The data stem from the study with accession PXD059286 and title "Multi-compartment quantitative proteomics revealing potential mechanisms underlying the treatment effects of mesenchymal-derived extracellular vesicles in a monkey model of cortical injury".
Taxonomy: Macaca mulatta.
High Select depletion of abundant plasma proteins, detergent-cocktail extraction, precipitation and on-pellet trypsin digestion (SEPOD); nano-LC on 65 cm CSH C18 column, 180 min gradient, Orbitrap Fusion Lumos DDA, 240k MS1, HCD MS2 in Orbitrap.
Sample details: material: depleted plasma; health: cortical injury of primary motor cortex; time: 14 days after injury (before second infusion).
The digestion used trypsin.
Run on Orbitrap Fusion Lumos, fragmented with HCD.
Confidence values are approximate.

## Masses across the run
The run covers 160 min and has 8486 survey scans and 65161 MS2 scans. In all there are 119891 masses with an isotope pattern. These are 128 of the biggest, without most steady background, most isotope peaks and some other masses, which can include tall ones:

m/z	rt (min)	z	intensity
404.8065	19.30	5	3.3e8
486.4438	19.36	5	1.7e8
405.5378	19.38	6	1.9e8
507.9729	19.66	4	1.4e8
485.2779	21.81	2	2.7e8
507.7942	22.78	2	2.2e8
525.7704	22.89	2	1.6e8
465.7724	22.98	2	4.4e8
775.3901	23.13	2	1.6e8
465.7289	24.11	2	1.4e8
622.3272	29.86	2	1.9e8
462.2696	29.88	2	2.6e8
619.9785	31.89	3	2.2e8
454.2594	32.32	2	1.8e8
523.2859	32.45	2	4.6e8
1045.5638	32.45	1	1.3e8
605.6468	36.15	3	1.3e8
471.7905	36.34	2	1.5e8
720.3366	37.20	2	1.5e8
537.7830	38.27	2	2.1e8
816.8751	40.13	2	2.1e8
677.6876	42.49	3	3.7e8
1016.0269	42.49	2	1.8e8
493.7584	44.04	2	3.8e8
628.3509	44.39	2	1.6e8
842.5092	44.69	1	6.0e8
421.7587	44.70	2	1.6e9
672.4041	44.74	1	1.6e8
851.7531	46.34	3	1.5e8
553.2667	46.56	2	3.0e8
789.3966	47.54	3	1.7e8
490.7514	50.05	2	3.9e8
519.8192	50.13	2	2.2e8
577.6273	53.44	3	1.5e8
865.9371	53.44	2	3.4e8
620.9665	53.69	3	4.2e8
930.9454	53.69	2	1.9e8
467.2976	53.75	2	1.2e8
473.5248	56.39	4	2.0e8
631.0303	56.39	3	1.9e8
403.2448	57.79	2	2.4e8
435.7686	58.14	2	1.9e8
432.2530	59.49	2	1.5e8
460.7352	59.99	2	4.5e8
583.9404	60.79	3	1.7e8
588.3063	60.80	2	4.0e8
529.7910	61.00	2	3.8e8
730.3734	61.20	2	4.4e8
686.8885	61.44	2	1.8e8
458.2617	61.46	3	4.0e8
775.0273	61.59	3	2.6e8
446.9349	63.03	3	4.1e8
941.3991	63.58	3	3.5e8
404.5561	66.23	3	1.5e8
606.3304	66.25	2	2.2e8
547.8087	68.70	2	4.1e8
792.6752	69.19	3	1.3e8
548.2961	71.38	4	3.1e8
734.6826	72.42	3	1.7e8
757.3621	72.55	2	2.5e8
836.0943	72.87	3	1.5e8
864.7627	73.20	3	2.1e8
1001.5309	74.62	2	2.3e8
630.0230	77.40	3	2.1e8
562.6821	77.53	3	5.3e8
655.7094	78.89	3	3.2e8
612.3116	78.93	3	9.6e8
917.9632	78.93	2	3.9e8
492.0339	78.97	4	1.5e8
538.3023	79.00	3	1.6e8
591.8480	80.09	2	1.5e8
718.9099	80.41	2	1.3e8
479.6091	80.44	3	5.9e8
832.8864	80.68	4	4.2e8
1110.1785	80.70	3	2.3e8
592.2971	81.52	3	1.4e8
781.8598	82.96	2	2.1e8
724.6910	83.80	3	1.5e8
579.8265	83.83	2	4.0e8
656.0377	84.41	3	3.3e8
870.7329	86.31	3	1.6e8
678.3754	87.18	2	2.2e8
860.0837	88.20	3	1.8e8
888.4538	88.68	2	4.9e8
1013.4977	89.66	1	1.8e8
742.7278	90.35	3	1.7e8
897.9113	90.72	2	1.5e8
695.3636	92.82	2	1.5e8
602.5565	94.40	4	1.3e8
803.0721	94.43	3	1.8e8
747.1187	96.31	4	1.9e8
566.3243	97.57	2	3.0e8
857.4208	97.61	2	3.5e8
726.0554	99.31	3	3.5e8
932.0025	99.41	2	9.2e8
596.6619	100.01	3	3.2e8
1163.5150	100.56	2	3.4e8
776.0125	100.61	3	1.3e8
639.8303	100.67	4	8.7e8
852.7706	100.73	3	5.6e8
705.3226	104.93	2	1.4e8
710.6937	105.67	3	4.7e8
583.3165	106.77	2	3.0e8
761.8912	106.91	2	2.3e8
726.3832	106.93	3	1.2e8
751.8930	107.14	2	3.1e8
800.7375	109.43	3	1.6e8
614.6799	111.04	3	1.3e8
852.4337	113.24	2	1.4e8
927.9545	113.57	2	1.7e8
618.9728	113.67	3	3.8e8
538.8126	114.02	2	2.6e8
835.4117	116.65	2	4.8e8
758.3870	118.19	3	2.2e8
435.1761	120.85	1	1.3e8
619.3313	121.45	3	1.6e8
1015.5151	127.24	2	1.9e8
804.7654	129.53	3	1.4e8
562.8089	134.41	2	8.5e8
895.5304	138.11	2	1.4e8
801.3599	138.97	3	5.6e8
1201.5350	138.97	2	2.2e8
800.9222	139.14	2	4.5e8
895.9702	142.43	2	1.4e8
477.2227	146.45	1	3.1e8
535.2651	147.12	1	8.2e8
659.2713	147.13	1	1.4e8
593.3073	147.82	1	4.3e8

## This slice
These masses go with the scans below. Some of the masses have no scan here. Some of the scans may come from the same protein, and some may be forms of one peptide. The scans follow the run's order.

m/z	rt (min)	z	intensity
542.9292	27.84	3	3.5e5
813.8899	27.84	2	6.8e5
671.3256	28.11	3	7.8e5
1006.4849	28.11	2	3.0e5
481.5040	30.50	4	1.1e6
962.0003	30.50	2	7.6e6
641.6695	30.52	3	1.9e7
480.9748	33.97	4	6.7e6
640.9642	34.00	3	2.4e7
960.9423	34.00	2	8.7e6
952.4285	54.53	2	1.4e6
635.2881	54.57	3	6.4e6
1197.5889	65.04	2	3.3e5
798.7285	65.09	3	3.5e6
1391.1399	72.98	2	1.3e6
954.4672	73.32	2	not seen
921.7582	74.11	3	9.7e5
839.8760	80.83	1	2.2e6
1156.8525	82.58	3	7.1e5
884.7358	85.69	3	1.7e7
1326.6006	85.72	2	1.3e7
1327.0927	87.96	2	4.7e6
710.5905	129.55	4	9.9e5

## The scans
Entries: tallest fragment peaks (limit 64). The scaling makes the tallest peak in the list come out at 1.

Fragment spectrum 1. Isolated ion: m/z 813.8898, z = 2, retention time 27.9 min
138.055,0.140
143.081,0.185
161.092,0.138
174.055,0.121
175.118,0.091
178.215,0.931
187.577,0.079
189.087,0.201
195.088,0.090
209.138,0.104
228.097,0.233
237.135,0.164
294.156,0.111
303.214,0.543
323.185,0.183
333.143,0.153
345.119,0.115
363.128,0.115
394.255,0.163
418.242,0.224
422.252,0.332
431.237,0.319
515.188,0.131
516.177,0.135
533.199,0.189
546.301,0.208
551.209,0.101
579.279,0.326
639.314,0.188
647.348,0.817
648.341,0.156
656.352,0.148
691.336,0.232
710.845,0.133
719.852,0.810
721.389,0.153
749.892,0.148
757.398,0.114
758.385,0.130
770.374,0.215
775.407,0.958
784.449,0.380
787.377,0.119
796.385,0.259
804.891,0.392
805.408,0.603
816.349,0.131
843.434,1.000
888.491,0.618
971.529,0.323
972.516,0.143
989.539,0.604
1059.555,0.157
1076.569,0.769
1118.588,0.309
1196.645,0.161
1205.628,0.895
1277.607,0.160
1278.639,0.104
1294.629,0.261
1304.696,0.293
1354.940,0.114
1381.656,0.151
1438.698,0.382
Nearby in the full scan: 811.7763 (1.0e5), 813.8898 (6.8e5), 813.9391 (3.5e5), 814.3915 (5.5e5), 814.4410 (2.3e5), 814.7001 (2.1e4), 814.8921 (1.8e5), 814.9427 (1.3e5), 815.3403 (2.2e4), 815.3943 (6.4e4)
Possible peptides:
* STGSW[Dioxidation]STLQTQDRK	good, 90%
Annotated peaks: y2 at 303.214; y3 at 418.242; y4 at 546.301; y5 at 647.348; y6 at 775.407; y7 at 888.491; y8 at 989.539; y9 at 1076.569; y10 at 1294.629; y11++ at 691.336; y12 at 1438.698; y12++ at 719.852; y13++ at 770.374; b2 at 189.087; b4 at 333.143; b5 at 551.209; y6-H2O at 757.398; y6-NH3 at 758.385; y8-H2O at 971.529; y8-NH3 at 972.516; y9-NH3 at 1059.555; y10-NH3 at 1277.607; y10-NH3++ at 639.314; y12-H2O++ at 710.845; b3-H2O at 228.097; b5-H2O at 533.199; a2 at 161.092; precursor-H2O++ at 804.891; int GSW[Dioxidation]-H2O at 345.119; int GSW[Dioxidation] at 363.128

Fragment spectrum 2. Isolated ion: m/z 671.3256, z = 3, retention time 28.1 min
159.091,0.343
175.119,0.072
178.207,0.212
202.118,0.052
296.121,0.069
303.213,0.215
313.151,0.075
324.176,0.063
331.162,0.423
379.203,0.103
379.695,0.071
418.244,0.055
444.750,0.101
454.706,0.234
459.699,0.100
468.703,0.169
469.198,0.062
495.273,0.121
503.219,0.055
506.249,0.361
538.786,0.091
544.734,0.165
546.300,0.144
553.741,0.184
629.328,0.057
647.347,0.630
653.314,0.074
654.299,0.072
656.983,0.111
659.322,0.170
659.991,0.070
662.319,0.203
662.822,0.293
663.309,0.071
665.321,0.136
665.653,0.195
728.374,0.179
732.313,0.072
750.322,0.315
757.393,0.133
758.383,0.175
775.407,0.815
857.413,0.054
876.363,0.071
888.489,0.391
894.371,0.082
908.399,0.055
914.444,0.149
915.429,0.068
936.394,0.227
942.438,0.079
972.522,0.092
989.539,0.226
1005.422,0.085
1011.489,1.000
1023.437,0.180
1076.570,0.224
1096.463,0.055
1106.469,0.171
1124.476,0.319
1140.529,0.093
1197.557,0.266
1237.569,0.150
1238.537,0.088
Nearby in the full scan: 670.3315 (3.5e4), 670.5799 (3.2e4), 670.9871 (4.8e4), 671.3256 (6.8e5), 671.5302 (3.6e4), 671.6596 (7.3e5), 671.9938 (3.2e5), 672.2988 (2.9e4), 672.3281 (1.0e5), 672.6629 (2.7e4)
Compared with scan 1, the neutral mass is about 385.19 Da heavier. Shared peaks include scan 1's y2, y3, y4, y5, y6, y7, y8 and y9. Moved by the same mass: scan 1's b5 to 936.394 (b8 here).
Possible peptides:
* TC[Carbamidomethyl]RSTGSWSTLQTQDRK	firm, 99%
Annotated peaks: y2 at 303.213; y3 at 418.244; y4 at 546.300; y5 at 647.347; y5++ at 324.176; y6 at 775.407; y7 at 888.489; y7++ at 444.750; y8 at 989.539; y8++ at 495.273; y9 at 1076.570; y9++ at 538.786; b7 at 750.322; b8 at 936.394; b8++ at 468.703; b9 at 1023.437; b10 at 1124.476; b11 at 1237.569; y5-H2O at 629.328; y6-H2O at 757.393; y6-NH3 at 758.383; y6-H2O++ at 379.203; y6-NH3++ at 379.695; y8-NH3 at 972.522; b7-H2O at 732.313; b8-H2O++ at 459.699; b9-H2O at 1005.422; b9-H2O++ at 503.219; b10-H2O at 1106.469; b10-H2O++ at 553.741; a8 at 908.399; precursor-H2O+++ at 665.321; precursor-NH3+++ at 665.653; immonium W at 159.091

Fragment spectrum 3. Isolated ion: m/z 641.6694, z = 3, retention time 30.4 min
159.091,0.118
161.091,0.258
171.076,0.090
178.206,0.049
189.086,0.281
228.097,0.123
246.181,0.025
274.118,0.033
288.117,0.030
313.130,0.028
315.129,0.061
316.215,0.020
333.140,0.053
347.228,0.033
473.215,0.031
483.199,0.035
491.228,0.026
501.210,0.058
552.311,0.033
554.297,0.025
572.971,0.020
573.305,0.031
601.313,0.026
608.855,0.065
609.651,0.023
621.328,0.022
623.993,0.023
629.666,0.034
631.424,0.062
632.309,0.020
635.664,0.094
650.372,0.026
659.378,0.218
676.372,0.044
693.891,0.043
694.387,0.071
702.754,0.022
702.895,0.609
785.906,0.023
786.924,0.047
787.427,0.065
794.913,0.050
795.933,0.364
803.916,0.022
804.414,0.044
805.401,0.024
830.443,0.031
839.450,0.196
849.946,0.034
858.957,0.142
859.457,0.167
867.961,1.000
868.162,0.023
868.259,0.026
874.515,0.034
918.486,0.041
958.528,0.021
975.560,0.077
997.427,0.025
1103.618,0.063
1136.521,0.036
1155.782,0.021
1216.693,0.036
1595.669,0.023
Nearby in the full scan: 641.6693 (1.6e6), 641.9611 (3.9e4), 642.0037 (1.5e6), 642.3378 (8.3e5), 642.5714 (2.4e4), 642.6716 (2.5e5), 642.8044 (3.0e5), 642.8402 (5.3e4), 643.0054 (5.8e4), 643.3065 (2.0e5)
Compared with scan 1, this peptide measures about 296.22 Da heavier. Recurring here: that scan's b2 and b4. Moved by the same mass, divided by the ion's charge: that scan's y11++ to 839.450 (y14++ here), y12++ to 867.961 (y15++ here), y13++ to 918.486 (y16++ here).
Possible peptides:
* STGSWSTLQTQDRKTVK	firm, 99%
Annotated peaks: y2 at 246.181; y3 at 347.228; y5 at 631.424; y5++ at 316.215; y7 at 874.515; y8 at 975.560; y9 at 1103.618; y9++ at 552.311; y10 at 1216.693; y10++ at 608.855; y11++ at 659.378; y12++ at 702.895; y13++ at 795.933; y14++ at 839.450; y15++ at 867.961; y16++ at 918.486; b2 at 189.086; b4 at 333.140; y8-NH3 at 958.528; y11-H2O++ at 650.372; y12-H2O++ at 693.891; y12-NH3++ at 694.387; y13-H2O++ at 786.924; y13-NH3++ at 787.427; y14-H2O++ at 830.443; y15-H2O++ at 858.957; y15-NH3++ at 859.457; b2-H2O at 171.076; b3-H2O at 228.097; b4-H2O at 315.129; b5-H2O at 501.210; a2 at 161.091; precursor-H2O+++ at 635.664; int SW at 274.118; immonium W at 159.091

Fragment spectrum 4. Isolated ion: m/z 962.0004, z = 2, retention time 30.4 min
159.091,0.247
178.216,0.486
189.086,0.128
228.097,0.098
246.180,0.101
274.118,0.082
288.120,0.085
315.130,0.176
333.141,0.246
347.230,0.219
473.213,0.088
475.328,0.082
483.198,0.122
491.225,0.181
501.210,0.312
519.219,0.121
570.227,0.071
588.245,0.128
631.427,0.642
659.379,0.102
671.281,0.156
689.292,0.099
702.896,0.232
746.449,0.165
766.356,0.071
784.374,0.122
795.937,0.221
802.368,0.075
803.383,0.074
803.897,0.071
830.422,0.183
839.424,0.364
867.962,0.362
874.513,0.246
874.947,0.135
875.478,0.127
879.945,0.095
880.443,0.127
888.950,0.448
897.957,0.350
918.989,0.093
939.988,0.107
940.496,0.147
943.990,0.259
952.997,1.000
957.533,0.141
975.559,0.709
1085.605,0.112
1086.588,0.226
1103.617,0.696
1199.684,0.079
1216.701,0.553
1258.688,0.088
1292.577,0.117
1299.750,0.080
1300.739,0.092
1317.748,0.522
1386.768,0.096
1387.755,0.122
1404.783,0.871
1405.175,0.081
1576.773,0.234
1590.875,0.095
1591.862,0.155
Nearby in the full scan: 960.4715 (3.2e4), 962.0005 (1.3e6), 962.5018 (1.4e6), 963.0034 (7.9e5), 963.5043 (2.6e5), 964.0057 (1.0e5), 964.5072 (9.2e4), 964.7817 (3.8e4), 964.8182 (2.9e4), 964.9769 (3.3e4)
Same neutral mass as scan 3, at another charge and at about the same time. The peaks in common include scan 3's y7, y8, y9, y10, y11++, y12++, y13++ and y15++.
Possible peptides:
* STGSWSTLQTQDRKTVK	firm, 99%
Annotated peaks: y2 at 246.180; y3 at 347.230; y4 at 475.328; y5 at 631.427; y6 at 746.449; y7 at 874.513; y8 at 975.559; y9 at 1103.617; y10 at 1216.701; y11 at 1317.748; y11++ at 659.379; y12 at 1404.783; y12++ at 702.896; y13 at 1590.875; y13++ at 795.937; y15++ at 867.962; b2 at 189.086; b4 at 333.141; b5 at 519.219; b12 at 1292.577; b14 at 1576.773; b16++ at 888.950; y9-H2O at 1085.605; y9-NH3 at 1086.588; y10-NH3 at 1199.684; y11-H2O at 1299.750; y12-H2O at 1386.768; y12-NH3 at 1387.755; b3-H2O at 228.097; b4-H2O at 315.130; b5-H2O at 501.210; b6-H2O at 588.245; b7-H2O at 689.292; b8-H2O at 802.368; b16-H2O++ at 879.945; b16-NH3++ at 880.443; a5 at 491.225; precursor-H2O++ at 952.997; int SW at 274.118; immonium W at 159.091

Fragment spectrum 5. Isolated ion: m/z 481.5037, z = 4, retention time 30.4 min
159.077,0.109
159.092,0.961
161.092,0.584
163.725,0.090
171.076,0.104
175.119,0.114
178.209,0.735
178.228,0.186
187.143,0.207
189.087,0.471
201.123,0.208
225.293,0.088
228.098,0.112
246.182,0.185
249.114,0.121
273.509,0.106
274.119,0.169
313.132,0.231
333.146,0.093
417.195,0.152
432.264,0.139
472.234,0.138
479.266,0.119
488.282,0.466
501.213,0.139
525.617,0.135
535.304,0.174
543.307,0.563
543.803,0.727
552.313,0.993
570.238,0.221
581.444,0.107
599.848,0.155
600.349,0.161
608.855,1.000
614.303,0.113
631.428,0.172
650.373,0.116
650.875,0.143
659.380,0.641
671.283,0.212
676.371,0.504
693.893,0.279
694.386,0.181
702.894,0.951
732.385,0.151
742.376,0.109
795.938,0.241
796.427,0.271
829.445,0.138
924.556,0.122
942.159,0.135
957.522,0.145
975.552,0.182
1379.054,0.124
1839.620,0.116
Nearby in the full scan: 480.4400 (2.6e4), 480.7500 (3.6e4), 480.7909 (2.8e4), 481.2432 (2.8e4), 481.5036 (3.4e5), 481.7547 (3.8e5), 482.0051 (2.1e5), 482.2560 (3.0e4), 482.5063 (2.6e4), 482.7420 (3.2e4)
Same neutral mass as scan 4, in a different charge state and at about the same time. The peaks in common include that scan's b2, b4, y2, y5, y8, y11++, y12++ and y13++.
Possible peptides:
* STGSWSTLQTQDRKTVK	firm, 99%
Annotated peaks: y2 at 246.182; y5 at 631.428; y8 at 975.552; y8++ at 488.282; y9++ at 552.313; y10++ at 608.855; y11++ at 659.380; y12++ at 702.894; y13++ at 795.938; b2 at 189.087; b4 at 333.146; y9-H2O++ at 543.307; y9-NH3++ at 543.803; y10-H2O++ at 599.848; y10-NH3++ at 600.349; y11-H2O++ at 650.373; y11-NH3++ at 650.875; y12-H2O++ at 693.893; y12-NH3++ at 694.386; b2-H2O at 171.076; b3-H2O at 228.098; b5-H2O at 501.213; a2 at 161.092; int TG at 159.077; int TV at 201.123; int SW at 274.119; immonium W at 159.092

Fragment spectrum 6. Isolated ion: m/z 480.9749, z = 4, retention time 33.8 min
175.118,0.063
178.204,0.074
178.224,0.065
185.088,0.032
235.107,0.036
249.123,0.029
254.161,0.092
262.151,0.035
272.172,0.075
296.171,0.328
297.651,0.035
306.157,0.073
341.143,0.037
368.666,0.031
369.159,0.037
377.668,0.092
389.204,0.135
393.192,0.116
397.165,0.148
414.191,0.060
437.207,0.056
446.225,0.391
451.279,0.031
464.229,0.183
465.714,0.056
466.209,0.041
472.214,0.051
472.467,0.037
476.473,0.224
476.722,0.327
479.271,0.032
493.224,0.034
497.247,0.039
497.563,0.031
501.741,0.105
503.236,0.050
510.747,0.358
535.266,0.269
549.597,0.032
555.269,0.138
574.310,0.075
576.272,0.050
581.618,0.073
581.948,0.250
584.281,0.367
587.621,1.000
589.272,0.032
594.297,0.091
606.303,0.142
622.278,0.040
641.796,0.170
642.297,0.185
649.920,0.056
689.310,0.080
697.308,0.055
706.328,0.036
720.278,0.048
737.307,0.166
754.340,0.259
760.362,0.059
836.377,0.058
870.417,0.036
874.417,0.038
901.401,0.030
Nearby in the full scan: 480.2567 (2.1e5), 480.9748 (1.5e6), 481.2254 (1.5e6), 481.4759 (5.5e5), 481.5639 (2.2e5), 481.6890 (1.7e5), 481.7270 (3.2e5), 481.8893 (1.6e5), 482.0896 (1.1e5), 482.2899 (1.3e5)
Possible peptides:
* C[Carbamidomethyl]PRPQDFENGEYRPR	firm, 99%
Annotated peaks: y1 at 175.118; y2 at 272.172; y4++ at 296.171; y6++ at 389.204; y7++ at 446.225; y8++ at 510.747; y9++ at 584.281; y10++ at 641.796; y12+++ at 503.236; y13+++ at 555.269; y14+++ at 587.621; b3 at 414.191; b6++ at 377.668; b7 at 901.401; y2-H2O at 254.161; y4-NH3 at 574.310; y7-NH3 at 874.417; y8-H2O++ at 501.741; y11-NH3++ at 697.308; b3-NH3 at 397.165; b5-NH3 at 622.278; b6-NH3 at 737.307; b6-H2O++ at 368.666; b6-NH3++ at 369.159; precursor-H2O++++ at 476.473; precursor-NH3++++ at 476.722; int PQD at 341.143; int PRPQ at 479.271; int RPQD at 497.247; int PRPQD at 594.297; y10++ isotope at 642.297

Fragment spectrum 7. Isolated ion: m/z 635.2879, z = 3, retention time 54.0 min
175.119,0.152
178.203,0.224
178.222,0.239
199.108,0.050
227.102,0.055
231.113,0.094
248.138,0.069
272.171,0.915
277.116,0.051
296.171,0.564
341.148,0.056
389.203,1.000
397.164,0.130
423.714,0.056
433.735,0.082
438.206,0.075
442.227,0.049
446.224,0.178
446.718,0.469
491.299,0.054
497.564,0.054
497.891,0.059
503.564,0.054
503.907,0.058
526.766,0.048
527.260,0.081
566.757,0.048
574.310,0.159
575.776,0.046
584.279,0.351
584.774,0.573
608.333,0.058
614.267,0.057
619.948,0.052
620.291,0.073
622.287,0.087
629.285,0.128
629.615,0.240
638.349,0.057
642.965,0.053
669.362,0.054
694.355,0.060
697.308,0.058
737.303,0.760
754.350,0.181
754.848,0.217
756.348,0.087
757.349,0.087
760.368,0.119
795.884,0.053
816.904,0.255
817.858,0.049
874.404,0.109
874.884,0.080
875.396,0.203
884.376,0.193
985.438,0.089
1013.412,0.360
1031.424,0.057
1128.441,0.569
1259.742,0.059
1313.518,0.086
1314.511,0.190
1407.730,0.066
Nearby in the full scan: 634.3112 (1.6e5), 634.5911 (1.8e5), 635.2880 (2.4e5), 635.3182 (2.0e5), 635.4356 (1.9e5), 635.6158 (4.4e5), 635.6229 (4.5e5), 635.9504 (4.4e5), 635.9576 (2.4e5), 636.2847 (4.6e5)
Relative to scan 6, this peptide measures about 17.03 Da lighter. Shared peaks include scan 6's y1, y2, y4++, y6++, y7++ and y9++. Shifted by that mass: scan 6's b3 to 397.164, b7 to 884.376.
Possible peptides:
* C[Pyro-carbamidomethyl]PRPQDFENGEYRPR	fair, 70%
Annotated peaks: y1 at 175.119; y2 at 272.171; y4++ at 296.171; y6++ at 389.203; y7++ at 446.224; y9++ at 584.279; y12++ at 754.350; b3 at 397.164; b6 at 737.303; b7 at 884.376; b8 at 1013.412; b11 at 1313.518; y4-NH3 at 574.310; y6-NH3 at 760.368; y11-NH3++ at 697.308; precursor-H2O+++ at 629.285; precursor-NH3+++ at 629.615; int FE at 277.116; int PQD at 341.148; y12++ isotope at 754.848

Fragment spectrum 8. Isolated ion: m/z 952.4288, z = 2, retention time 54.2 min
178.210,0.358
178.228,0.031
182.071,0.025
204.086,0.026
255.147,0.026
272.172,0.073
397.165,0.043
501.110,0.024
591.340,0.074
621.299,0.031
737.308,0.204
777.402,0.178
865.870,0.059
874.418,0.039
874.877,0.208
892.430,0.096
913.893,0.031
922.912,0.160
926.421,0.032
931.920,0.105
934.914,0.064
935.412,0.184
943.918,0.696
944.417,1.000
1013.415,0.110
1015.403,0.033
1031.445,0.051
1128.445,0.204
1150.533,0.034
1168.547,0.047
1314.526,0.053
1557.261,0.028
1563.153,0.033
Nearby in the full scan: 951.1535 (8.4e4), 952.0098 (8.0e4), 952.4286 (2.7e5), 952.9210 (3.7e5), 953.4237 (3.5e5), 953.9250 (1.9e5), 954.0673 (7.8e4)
Possible peptides:
* C[Pyro-carbamidomethyl]PRPQDFENGEYRPR	tentative, 40%
Annotated peaks: y2 at 272.172; y4 at 591.340; y6 at 777.402; b3 at 397.165; b6 at 737.308; b8 at 1013.415; y2-NH3 at 255.147; y7-NH3 at 874.418; y9-NH3 at 1150.533; precursor-NH3++ at 943.918; precursor-NH3++ isotope at 944.417

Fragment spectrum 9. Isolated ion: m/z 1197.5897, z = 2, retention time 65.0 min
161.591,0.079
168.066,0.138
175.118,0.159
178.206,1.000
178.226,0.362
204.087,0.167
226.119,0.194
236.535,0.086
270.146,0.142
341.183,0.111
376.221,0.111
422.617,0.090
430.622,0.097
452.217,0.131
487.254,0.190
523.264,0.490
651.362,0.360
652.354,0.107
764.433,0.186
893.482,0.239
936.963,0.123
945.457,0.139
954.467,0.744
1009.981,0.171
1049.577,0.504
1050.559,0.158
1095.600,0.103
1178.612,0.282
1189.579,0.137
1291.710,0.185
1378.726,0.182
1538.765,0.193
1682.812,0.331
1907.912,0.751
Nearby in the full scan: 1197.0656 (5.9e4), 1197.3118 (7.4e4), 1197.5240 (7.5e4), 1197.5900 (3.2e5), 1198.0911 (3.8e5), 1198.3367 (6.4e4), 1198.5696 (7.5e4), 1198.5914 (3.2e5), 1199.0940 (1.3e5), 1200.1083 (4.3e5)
Possible peptides:
* LSSAQPQGSC[Carbamidomethyl]SLEGVEIKGGSFR	firm, 99%
Annotated peaks: y1 at 175.118; y5 at 523.264; y6 at 651.362; y7 at 764.433; y8 at 893.482; y10 at 1049.577; y11 at 1178.612; y12 at 1291.710; y13 at 1378.726; y14 at 1538.765; y16 at 1682.812; y18 at 1907.912; y18++ at 954.467; b5 at 487.254; y18-H2O++ at 945.457; y19-NH3++ at 1009.981; b3-H2O at 270.146; b4-H2O at 341.183; int QP at 226.119

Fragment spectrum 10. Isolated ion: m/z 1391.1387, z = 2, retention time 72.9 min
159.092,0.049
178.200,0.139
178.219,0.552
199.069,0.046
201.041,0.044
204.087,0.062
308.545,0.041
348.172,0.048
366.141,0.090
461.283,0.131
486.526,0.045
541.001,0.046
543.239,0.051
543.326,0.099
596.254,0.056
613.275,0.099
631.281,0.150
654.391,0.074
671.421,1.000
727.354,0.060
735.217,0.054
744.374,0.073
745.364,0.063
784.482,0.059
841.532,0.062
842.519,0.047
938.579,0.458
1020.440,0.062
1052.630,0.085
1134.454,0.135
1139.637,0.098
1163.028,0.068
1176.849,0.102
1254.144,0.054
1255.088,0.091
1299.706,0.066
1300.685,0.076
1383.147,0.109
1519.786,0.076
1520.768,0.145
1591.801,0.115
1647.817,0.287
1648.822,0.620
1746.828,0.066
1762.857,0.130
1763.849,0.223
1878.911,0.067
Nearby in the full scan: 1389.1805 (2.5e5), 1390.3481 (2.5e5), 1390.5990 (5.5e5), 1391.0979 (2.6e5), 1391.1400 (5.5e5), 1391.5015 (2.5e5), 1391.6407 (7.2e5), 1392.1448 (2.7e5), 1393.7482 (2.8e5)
Possible peptides:
* WSGQTAIC[Carbamidomethyl]DN[Deamidated]GAGYC[Carbamidomethyl]SNPGIPIGTRK	speculative, 35%
Annotated peaks: y4 at 461.283; y6 at 671.421; y8 at 841.532; y9 at 938.579; y10 at 1052.630; y11 at 1139.637; y12 at 1299.706; y14 at 1519.786; y16 at 1647.817; y17 at 1762.857; b6 at 631.281; b7 at 744.374; b10 at 1134.454; y6-NH3 at 654.391; b6-H2O at 613.275; b7-NH3 at 727.354; immonium W at 159.092; y17 isotope at 1763.849

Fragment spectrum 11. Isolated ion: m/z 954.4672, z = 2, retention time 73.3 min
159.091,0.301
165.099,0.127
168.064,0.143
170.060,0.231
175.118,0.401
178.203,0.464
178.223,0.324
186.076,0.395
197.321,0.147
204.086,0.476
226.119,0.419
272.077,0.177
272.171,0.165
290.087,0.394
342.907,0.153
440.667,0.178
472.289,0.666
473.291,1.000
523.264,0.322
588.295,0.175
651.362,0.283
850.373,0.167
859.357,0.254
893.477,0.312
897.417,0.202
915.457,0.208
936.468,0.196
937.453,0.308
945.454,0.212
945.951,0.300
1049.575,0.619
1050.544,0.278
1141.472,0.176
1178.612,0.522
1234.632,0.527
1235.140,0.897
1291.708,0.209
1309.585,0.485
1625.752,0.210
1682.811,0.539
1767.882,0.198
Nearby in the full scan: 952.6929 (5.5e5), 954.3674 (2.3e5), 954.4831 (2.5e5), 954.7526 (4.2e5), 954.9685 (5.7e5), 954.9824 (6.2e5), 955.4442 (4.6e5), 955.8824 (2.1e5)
Against scan 9, the neutral mass is about 486.24 Da lighter. The peaks in common include that scan's y1, y5, y6, y8, y10, y11, y12 and y16.
Possible peptides:
* PQGSC[Carbamidomethyl]SLEGVEIKGGSFR	good, 90%
Annotated peaks: y1 at 175.118; y5 at 523.264; y6 at 651.362; y8 at 893.477; y10 at 1049.575; y11 at 1178.612; y12 at 1291.708; y16 at 1682.811; b2 at 226.119; b8 at 859.357; y17-NH3++ at 897.417; precursor-H2O++ at 945.454; precursor-NH3++ at 945.951

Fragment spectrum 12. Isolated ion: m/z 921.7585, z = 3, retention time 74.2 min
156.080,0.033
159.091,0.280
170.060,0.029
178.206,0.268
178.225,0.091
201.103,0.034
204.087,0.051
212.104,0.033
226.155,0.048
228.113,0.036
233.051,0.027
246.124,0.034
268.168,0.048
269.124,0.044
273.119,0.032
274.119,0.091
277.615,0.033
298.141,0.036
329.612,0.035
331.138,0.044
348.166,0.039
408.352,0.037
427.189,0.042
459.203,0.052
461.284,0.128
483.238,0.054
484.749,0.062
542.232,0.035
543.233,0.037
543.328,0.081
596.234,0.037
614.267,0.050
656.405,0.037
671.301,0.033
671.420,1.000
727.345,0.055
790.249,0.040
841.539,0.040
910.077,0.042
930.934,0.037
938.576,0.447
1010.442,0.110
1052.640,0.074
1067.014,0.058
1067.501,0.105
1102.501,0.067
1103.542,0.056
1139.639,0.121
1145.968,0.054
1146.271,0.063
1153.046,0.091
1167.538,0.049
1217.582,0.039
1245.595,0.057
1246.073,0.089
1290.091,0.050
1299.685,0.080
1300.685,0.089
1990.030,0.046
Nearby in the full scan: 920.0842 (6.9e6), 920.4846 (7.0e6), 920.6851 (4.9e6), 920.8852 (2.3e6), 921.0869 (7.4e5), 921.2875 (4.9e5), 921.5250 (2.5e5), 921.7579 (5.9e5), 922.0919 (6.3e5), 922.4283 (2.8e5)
Possible peptides:
* WSGQTAIC[Carbamidomethyl]DN[Ammonia-loss]GAGYC[Carbamidomethyl]SNPGIPIGTRK	fair, 65%
Annotated peaks: y4 at 461.284; y6 at 671.420; y8 at 841.539; y9 at 938.576; y10 at 1052.640; y11 at 1139.639; y12 at 1299.685; y19++ at 1010.442; y20++ at 1067.014; y21++ at 1102.501; y22++ at 1153.046; y24++ at 1245.595; b2 at 274.119; b3 at 331.138; b4 at 459.203; b5-H2O at 542.232; b6-NH3 at 614.267; b7-NH3 at 727.345; a2 at 246.124; int NP at 212.104; int PGI at 268.168; int NPG at 269.124; int SGQ at 273.119; immonium W at 159.091; y12 isotope at 1300.685

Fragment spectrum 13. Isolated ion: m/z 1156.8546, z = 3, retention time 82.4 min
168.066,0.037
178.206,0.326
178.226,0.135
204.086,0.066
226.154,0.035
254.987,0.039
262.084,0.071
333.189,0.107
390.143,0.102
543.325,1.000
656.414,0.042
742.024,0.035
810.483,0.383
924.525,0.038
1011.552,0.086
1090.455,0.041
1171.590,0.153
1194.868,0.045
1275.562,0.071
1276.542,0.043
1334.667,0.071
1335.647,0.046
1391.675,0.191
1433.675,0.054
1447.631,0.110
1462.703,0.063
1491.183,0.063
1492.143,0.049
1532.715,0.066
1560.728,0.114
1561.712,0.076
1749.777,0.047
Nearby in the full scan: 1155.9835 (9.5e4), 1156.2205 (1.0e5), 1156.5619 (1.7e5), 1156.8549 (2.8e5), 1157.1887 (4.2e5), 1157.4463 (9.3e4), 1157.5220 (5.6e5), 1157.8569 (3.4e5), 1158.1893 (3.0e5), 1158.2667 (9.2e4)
Possible peptides:
* TC[Carbamidomethyl]QVN[Deamidated]GRWSGQTAIC[Carbamidomethyl]DNGAGYC[Carbamidomethyl]SNPGIPIGTR	fair, 80%
* TC[Carbamidomethyl]QVNGRWSGQ[Deamidated]TAIC[Carbamidomethyl]DNGAGYC[Carbamidomethyl]SNPGIPIGTR	speculative, 5%
Same sequence; the site is what is uncertain.
Annotated peaks, taking the likeliest candidate: y3 at 333.189; y5 at 543.325; y6 at 656.414; y8 at 810.483; y9 at 924.525; y10 at 1011.552; y11 at 1171.590; y12 at 1334.667; y13 at 1391.675; y14 at 1462.703; b2 at 262.084; b3 at 390.143; b9 at 1090.455; b11 at 1275.562; b13 at 1447.631; b14 at 1560.728

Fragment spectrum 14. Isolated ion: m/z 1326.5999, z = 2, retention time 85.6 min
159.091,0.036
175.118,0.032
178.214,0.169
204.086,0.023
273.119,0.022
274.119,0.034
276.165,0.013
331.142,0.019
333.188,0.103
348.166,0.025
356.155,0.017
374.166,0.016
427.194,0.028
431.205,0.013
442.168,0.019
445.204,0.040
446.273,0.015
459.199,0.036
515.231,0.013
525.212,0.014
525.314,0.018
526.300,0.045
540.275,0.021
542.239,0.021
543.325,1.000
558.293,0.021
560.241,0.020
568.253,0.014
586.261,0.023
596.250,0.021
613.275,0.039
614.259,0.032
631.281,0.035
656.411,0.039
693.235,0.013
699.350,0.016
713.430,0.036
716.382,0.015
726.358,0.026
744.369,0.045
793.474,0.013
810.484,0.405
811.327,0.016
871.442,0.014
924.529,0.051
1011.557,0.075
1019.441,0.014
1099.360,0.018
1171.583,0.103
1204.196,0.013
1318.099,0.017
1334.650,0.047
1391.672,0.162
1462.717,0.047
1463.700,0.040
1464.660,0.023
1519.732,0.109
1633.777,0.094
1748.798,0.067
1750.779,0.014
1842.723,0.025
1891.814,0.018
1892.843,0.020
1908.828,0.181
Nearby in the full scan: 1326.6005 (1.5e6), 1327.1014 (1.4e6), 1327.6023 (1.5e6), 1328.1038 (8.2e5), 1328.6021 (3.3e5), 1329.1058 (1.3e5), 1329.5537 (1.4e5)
Possible peptides:
* WSGQTAIC[Carbamidomethyl]DNGAGYC[Carbamidomethyl]SNPGIPIGTR	firm, 99%
Annotated peaks: y1 at 175.118; y2 at 276.165; y3 at 333.188; y4 at 446.273; y5 at 543.325; y6 at 656.411; y7 at 713.430; y8 at 810.484; y9 at 924.529; y10 at 1011.557; y11 at 1171.583; y12 at 1334.650; y13 at 1391.672; y14 at 1462.717; y15 at 1519.732; y16 at 1633.777; y17 at 1748.798; y18 at 1908.828; b2 at 274.119; b3 at 331.142; b4 at 459.199; b5 at 560.241; b6 at 631.281; b7 at 744.369; b17 at 1842.723; y5-H2O at 525.314; y5-NH3 at 526.300; y18-NH3 at 1891.814; b4-NH3 at 442.168; b5-H2O at 542.239; b6-H2O at 613.275; b6-NH3 at 614.259; b7-H2O at 726.358; a4 at 431.205; precursor-NH3++ at 1318.099; int SGQ at 273.119; int SNPG at 356.155; int SGQT at 374.166; immonium W at 159.091

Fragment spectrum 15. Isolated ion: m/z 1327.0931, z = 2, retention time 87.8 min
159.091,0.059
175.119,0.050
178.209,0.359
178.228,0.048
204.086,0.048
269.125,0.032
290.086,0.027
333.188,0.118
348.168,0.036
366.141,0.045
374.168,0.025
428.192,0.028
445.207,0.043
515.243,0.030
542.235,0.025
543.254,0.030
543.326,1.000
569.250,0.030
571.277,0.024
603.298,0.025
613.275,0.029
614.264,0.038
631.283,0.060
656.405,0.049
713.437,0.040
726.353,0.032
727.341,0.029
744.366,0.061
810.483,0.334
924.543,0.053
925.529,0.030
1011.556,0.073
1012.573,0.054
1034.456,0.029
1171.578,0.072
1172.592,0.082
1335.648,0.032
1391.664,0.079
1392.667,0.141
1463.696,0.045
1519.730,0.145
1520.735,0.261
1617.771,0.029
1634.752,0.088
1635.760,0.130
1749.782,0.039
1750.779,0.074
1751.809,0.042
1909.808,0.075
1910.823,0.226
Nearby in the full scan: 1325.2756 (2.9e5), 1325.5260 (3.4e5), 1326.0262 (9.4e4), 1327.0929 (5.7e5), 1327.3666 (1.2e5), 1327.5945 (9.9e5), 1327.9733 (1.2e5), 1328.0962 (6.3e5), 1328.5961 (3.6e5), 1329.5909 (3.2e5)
Against scan 14, this peptide measures about 0.99 Da heavier. Shared peaks include that scan's y5, y6, y7, y8, y10, y11, y13 and y15. Shifted by that mass: scan 14's y16 to 1634.752, y17 to 1749.782, y18 to 1909.808.
Possible peptides:
* WSGQTAIC[Carbamidomethyl]DN[Deamidated]GAGYC[Carbamidomethyl]SNPGIPIGTR	fair, 75%
Annotated peaks: y1 at 175.119; y3 at 333.188; y5 at 543.326; y6 at 656.405; y7 at 713.437; y8 at 810.483; y10 at 1011.556; y11 at 1171.578; y13 at 1391.664; y15 at 1519.730; y16 at 1634.752; y17 at 1749.782; y18 at 1909.808; b6 at 631.283; b7 at 744.366; b5-H2O at 542.235; b6-H2O at 613.275; b6-NH3 at 614.264; b7-H2O at 726.353; b7-NH3 at 727.341; int NPG at 269.125; int SGQT at 374.168; immonium W at 159.091; y15 isotope at 1520.735; y16 isotope at 1635.760; y17 isotope at 1750.779

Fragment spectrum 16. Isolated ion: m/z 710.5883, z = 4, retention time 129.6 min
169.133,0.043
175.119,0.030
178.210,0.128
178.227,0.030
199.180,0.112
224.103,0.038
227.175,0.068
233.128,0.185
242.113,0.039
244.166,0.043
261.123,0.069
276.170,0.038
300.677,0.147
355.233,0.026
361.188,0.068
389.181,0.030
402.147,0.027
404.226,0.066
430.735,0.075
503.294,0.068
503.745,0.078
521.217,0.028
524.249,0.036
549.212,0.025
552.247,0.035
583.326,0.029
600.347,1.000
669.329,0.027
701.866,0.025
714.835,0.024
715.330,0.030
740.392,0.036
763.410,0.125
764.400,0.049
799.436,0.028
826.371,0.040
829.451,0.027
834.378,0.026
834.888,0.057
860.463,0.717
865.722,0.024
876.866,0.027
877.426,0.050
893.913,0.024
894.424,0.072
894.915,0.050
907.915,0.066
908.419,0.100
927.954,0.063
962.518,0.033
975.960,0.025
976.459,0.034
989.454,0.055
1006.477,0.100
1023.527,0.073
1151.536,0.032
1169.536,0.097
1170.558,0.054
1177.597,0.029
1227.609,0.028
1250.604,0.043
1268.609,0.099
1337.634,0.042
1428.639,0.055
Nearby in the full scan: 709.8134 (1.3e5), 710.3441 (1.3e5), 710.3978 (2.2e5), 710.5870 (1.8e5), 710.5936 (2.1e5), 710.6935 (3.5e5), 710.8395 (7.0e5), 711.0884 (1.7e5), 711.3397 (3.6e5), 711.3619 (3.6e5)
Possible peptides:
* LLQEGQALEYVC[Carbamidomethyl]PSGFYPYPVQTR + an aluminium ion in place of three protons (+23.958 Da) (site open)	good, 90%
Annotated peaks: y1 at 175.119; y2 at 276.170; y3 at 404.226; y4 at 503.294; y5 at 600.347; y5++ at 300.677; y6 at 763.410; y7 at 860.463; y7++ at 430.735; y8 at 1023.527; y10 at 1227.609; b2 at 227.175; b3 at 355.233; b9 at 1006.477; b10 at 1169.536; b11 at 1268.609; b12 at 1428.639; b9-NH3 at 989.454; b10-H2O at 1151.536; b11-H2O at 1250.604; a2 at 199.180; int PSG-H2O at 224.103; int YP-CO at 233.128; int PSG at 242.113; int YP at 261.123; int PSGF at 389.181; int C[Carbamidomethyl]PSG at 402.147; int PSGFY at 552.247

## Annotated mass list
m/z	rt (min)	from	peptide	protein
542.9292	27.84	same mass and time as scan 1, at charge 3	STGSW[Dioxidation]STLQTQDRK	Complement C2 (F6YJW2)
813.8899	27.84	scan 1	STGSW[Dioxidation]STLQTQDRK	Complement C2 (F6YJW2)
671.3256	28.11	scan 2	TC[Carbamidomethyl]RSTGSWSTLQTQDRK	Complement C2 (F6YJW2)
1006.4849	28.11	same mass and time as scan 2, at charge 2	TC[Carbamidomethyl]RSTGSWSTLQTQDRK	Complement C2 (F6YJW2)
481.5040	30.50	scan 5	STGSWSTLQTQDRKTVK	Complement C2 (F6YJW2)
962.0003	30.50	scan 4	STGSWSTLQTQDRKTVK	Complement C2 (F6YJW2)
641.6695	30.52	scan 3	STGSWSTLQTQDRKTVK	Complement C2 (F6YJW2)
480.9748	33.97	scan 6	C[Carbamidomethyl]PRPQDFENGEYRPR	Complement C2 (F6YJW2)
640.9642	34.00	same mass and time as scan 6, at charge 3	C[Carbamidomethyl]PRPQDFENGEYRPR	Complement C2 (F6YJW2)
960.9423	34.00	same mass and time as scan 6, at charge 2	C[Carbamidomethyl]PRPQDFENGEYRPR	Complement C2 (F6YJW2)
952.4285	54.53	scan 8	C[Pyro-carbamidomethyl]PRPQDFENGEYRPR (only a guess)	Complement C2 (F6YJW2), if the peptide is right
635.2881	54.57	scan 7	C[Pyro-carbamidomethyl]PRPQDFENGEYRPR (uncertain)	Complement C2 (F6YJW2), if the peptide is right
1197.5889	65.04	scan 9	LSSAQPQGSC[Carbamidomethyl]SLEGVEIKGGSFR	Complement C2 (F6YJW2)
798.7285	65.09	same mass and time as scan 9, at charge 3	LSSAQPQGSC[Carbamidomethyl]SLEGVEIKGGSFR	Complement C2 (F6YJW2)
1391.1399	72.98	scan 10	WSGQTAIC[Carbamidomethyl]DN[Deamidated]GAGYC[Carbamidomethyl]SNPGIPIGTRK (only a guess)	Complement C2 (F6YJW2), if the peptide is right
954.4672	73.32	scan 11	PQGSC[Carbamidomethyl]SLEGVEIKGGSFR	Complement C2 (F6YJW2)
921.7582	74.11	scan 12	WSGQTAIC[Carbamidomethyl]DN[Ammonia-loss]GAGYC[Carbamidomethyl]SNPGIPIGTRK (uncertain)	Complement C2 (F6YJW2), if the peptide is right
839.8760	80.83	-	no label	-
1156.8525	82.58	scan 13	TC[Carbamidomethyl]QVN[Deamidated]GRWSGQTAIC[Carbamidomethyl]DNGAGYC[Carbamidomethyl]SNPGIPIGTR (site uncertain)	Complement C2 (F6YJW2)
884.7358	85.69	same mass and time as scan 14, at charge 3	WSGQTAIC[Carbamidomethyl]DNGAGYC[Carbamidomethyl]SNPGIPIGTR	Complement C2 (F6YJW2)
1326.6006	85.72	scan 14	WSGQTAIC[Carbamidomethyl]DNGAGYC[Carbamidomethyl]SNPGIPIGTR	Complement C2 (F6YJW2)
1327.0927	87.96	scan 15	WSGQTAIC[Carbamidomethyl]DN[Deamidated]GAGYC[Carbamidomethyl]SNPGIPIGTR (uncertain)	Complement C2 (F6YJW2), if the peptide is right
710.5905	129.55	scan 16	LLQEGQALEYVC[Carbamidomethyl]PSGFYPYPVQTR, carrying an aluminium ion in place of three protons (+23.958 Da) at an undetermined site	Complement C2 (F6YJW2)

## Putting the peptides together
- Scans 1, 2, 3, 4, 5, 6, 9, 11, 13, 14 and 16: 9 peptides of Complement C2 (C2, F6YJW2). These scans cover residues 530-596, 605-619 and 646-677 of its 1265 residues. Scans 7, 8, 10, 12 and 15 may belong here too.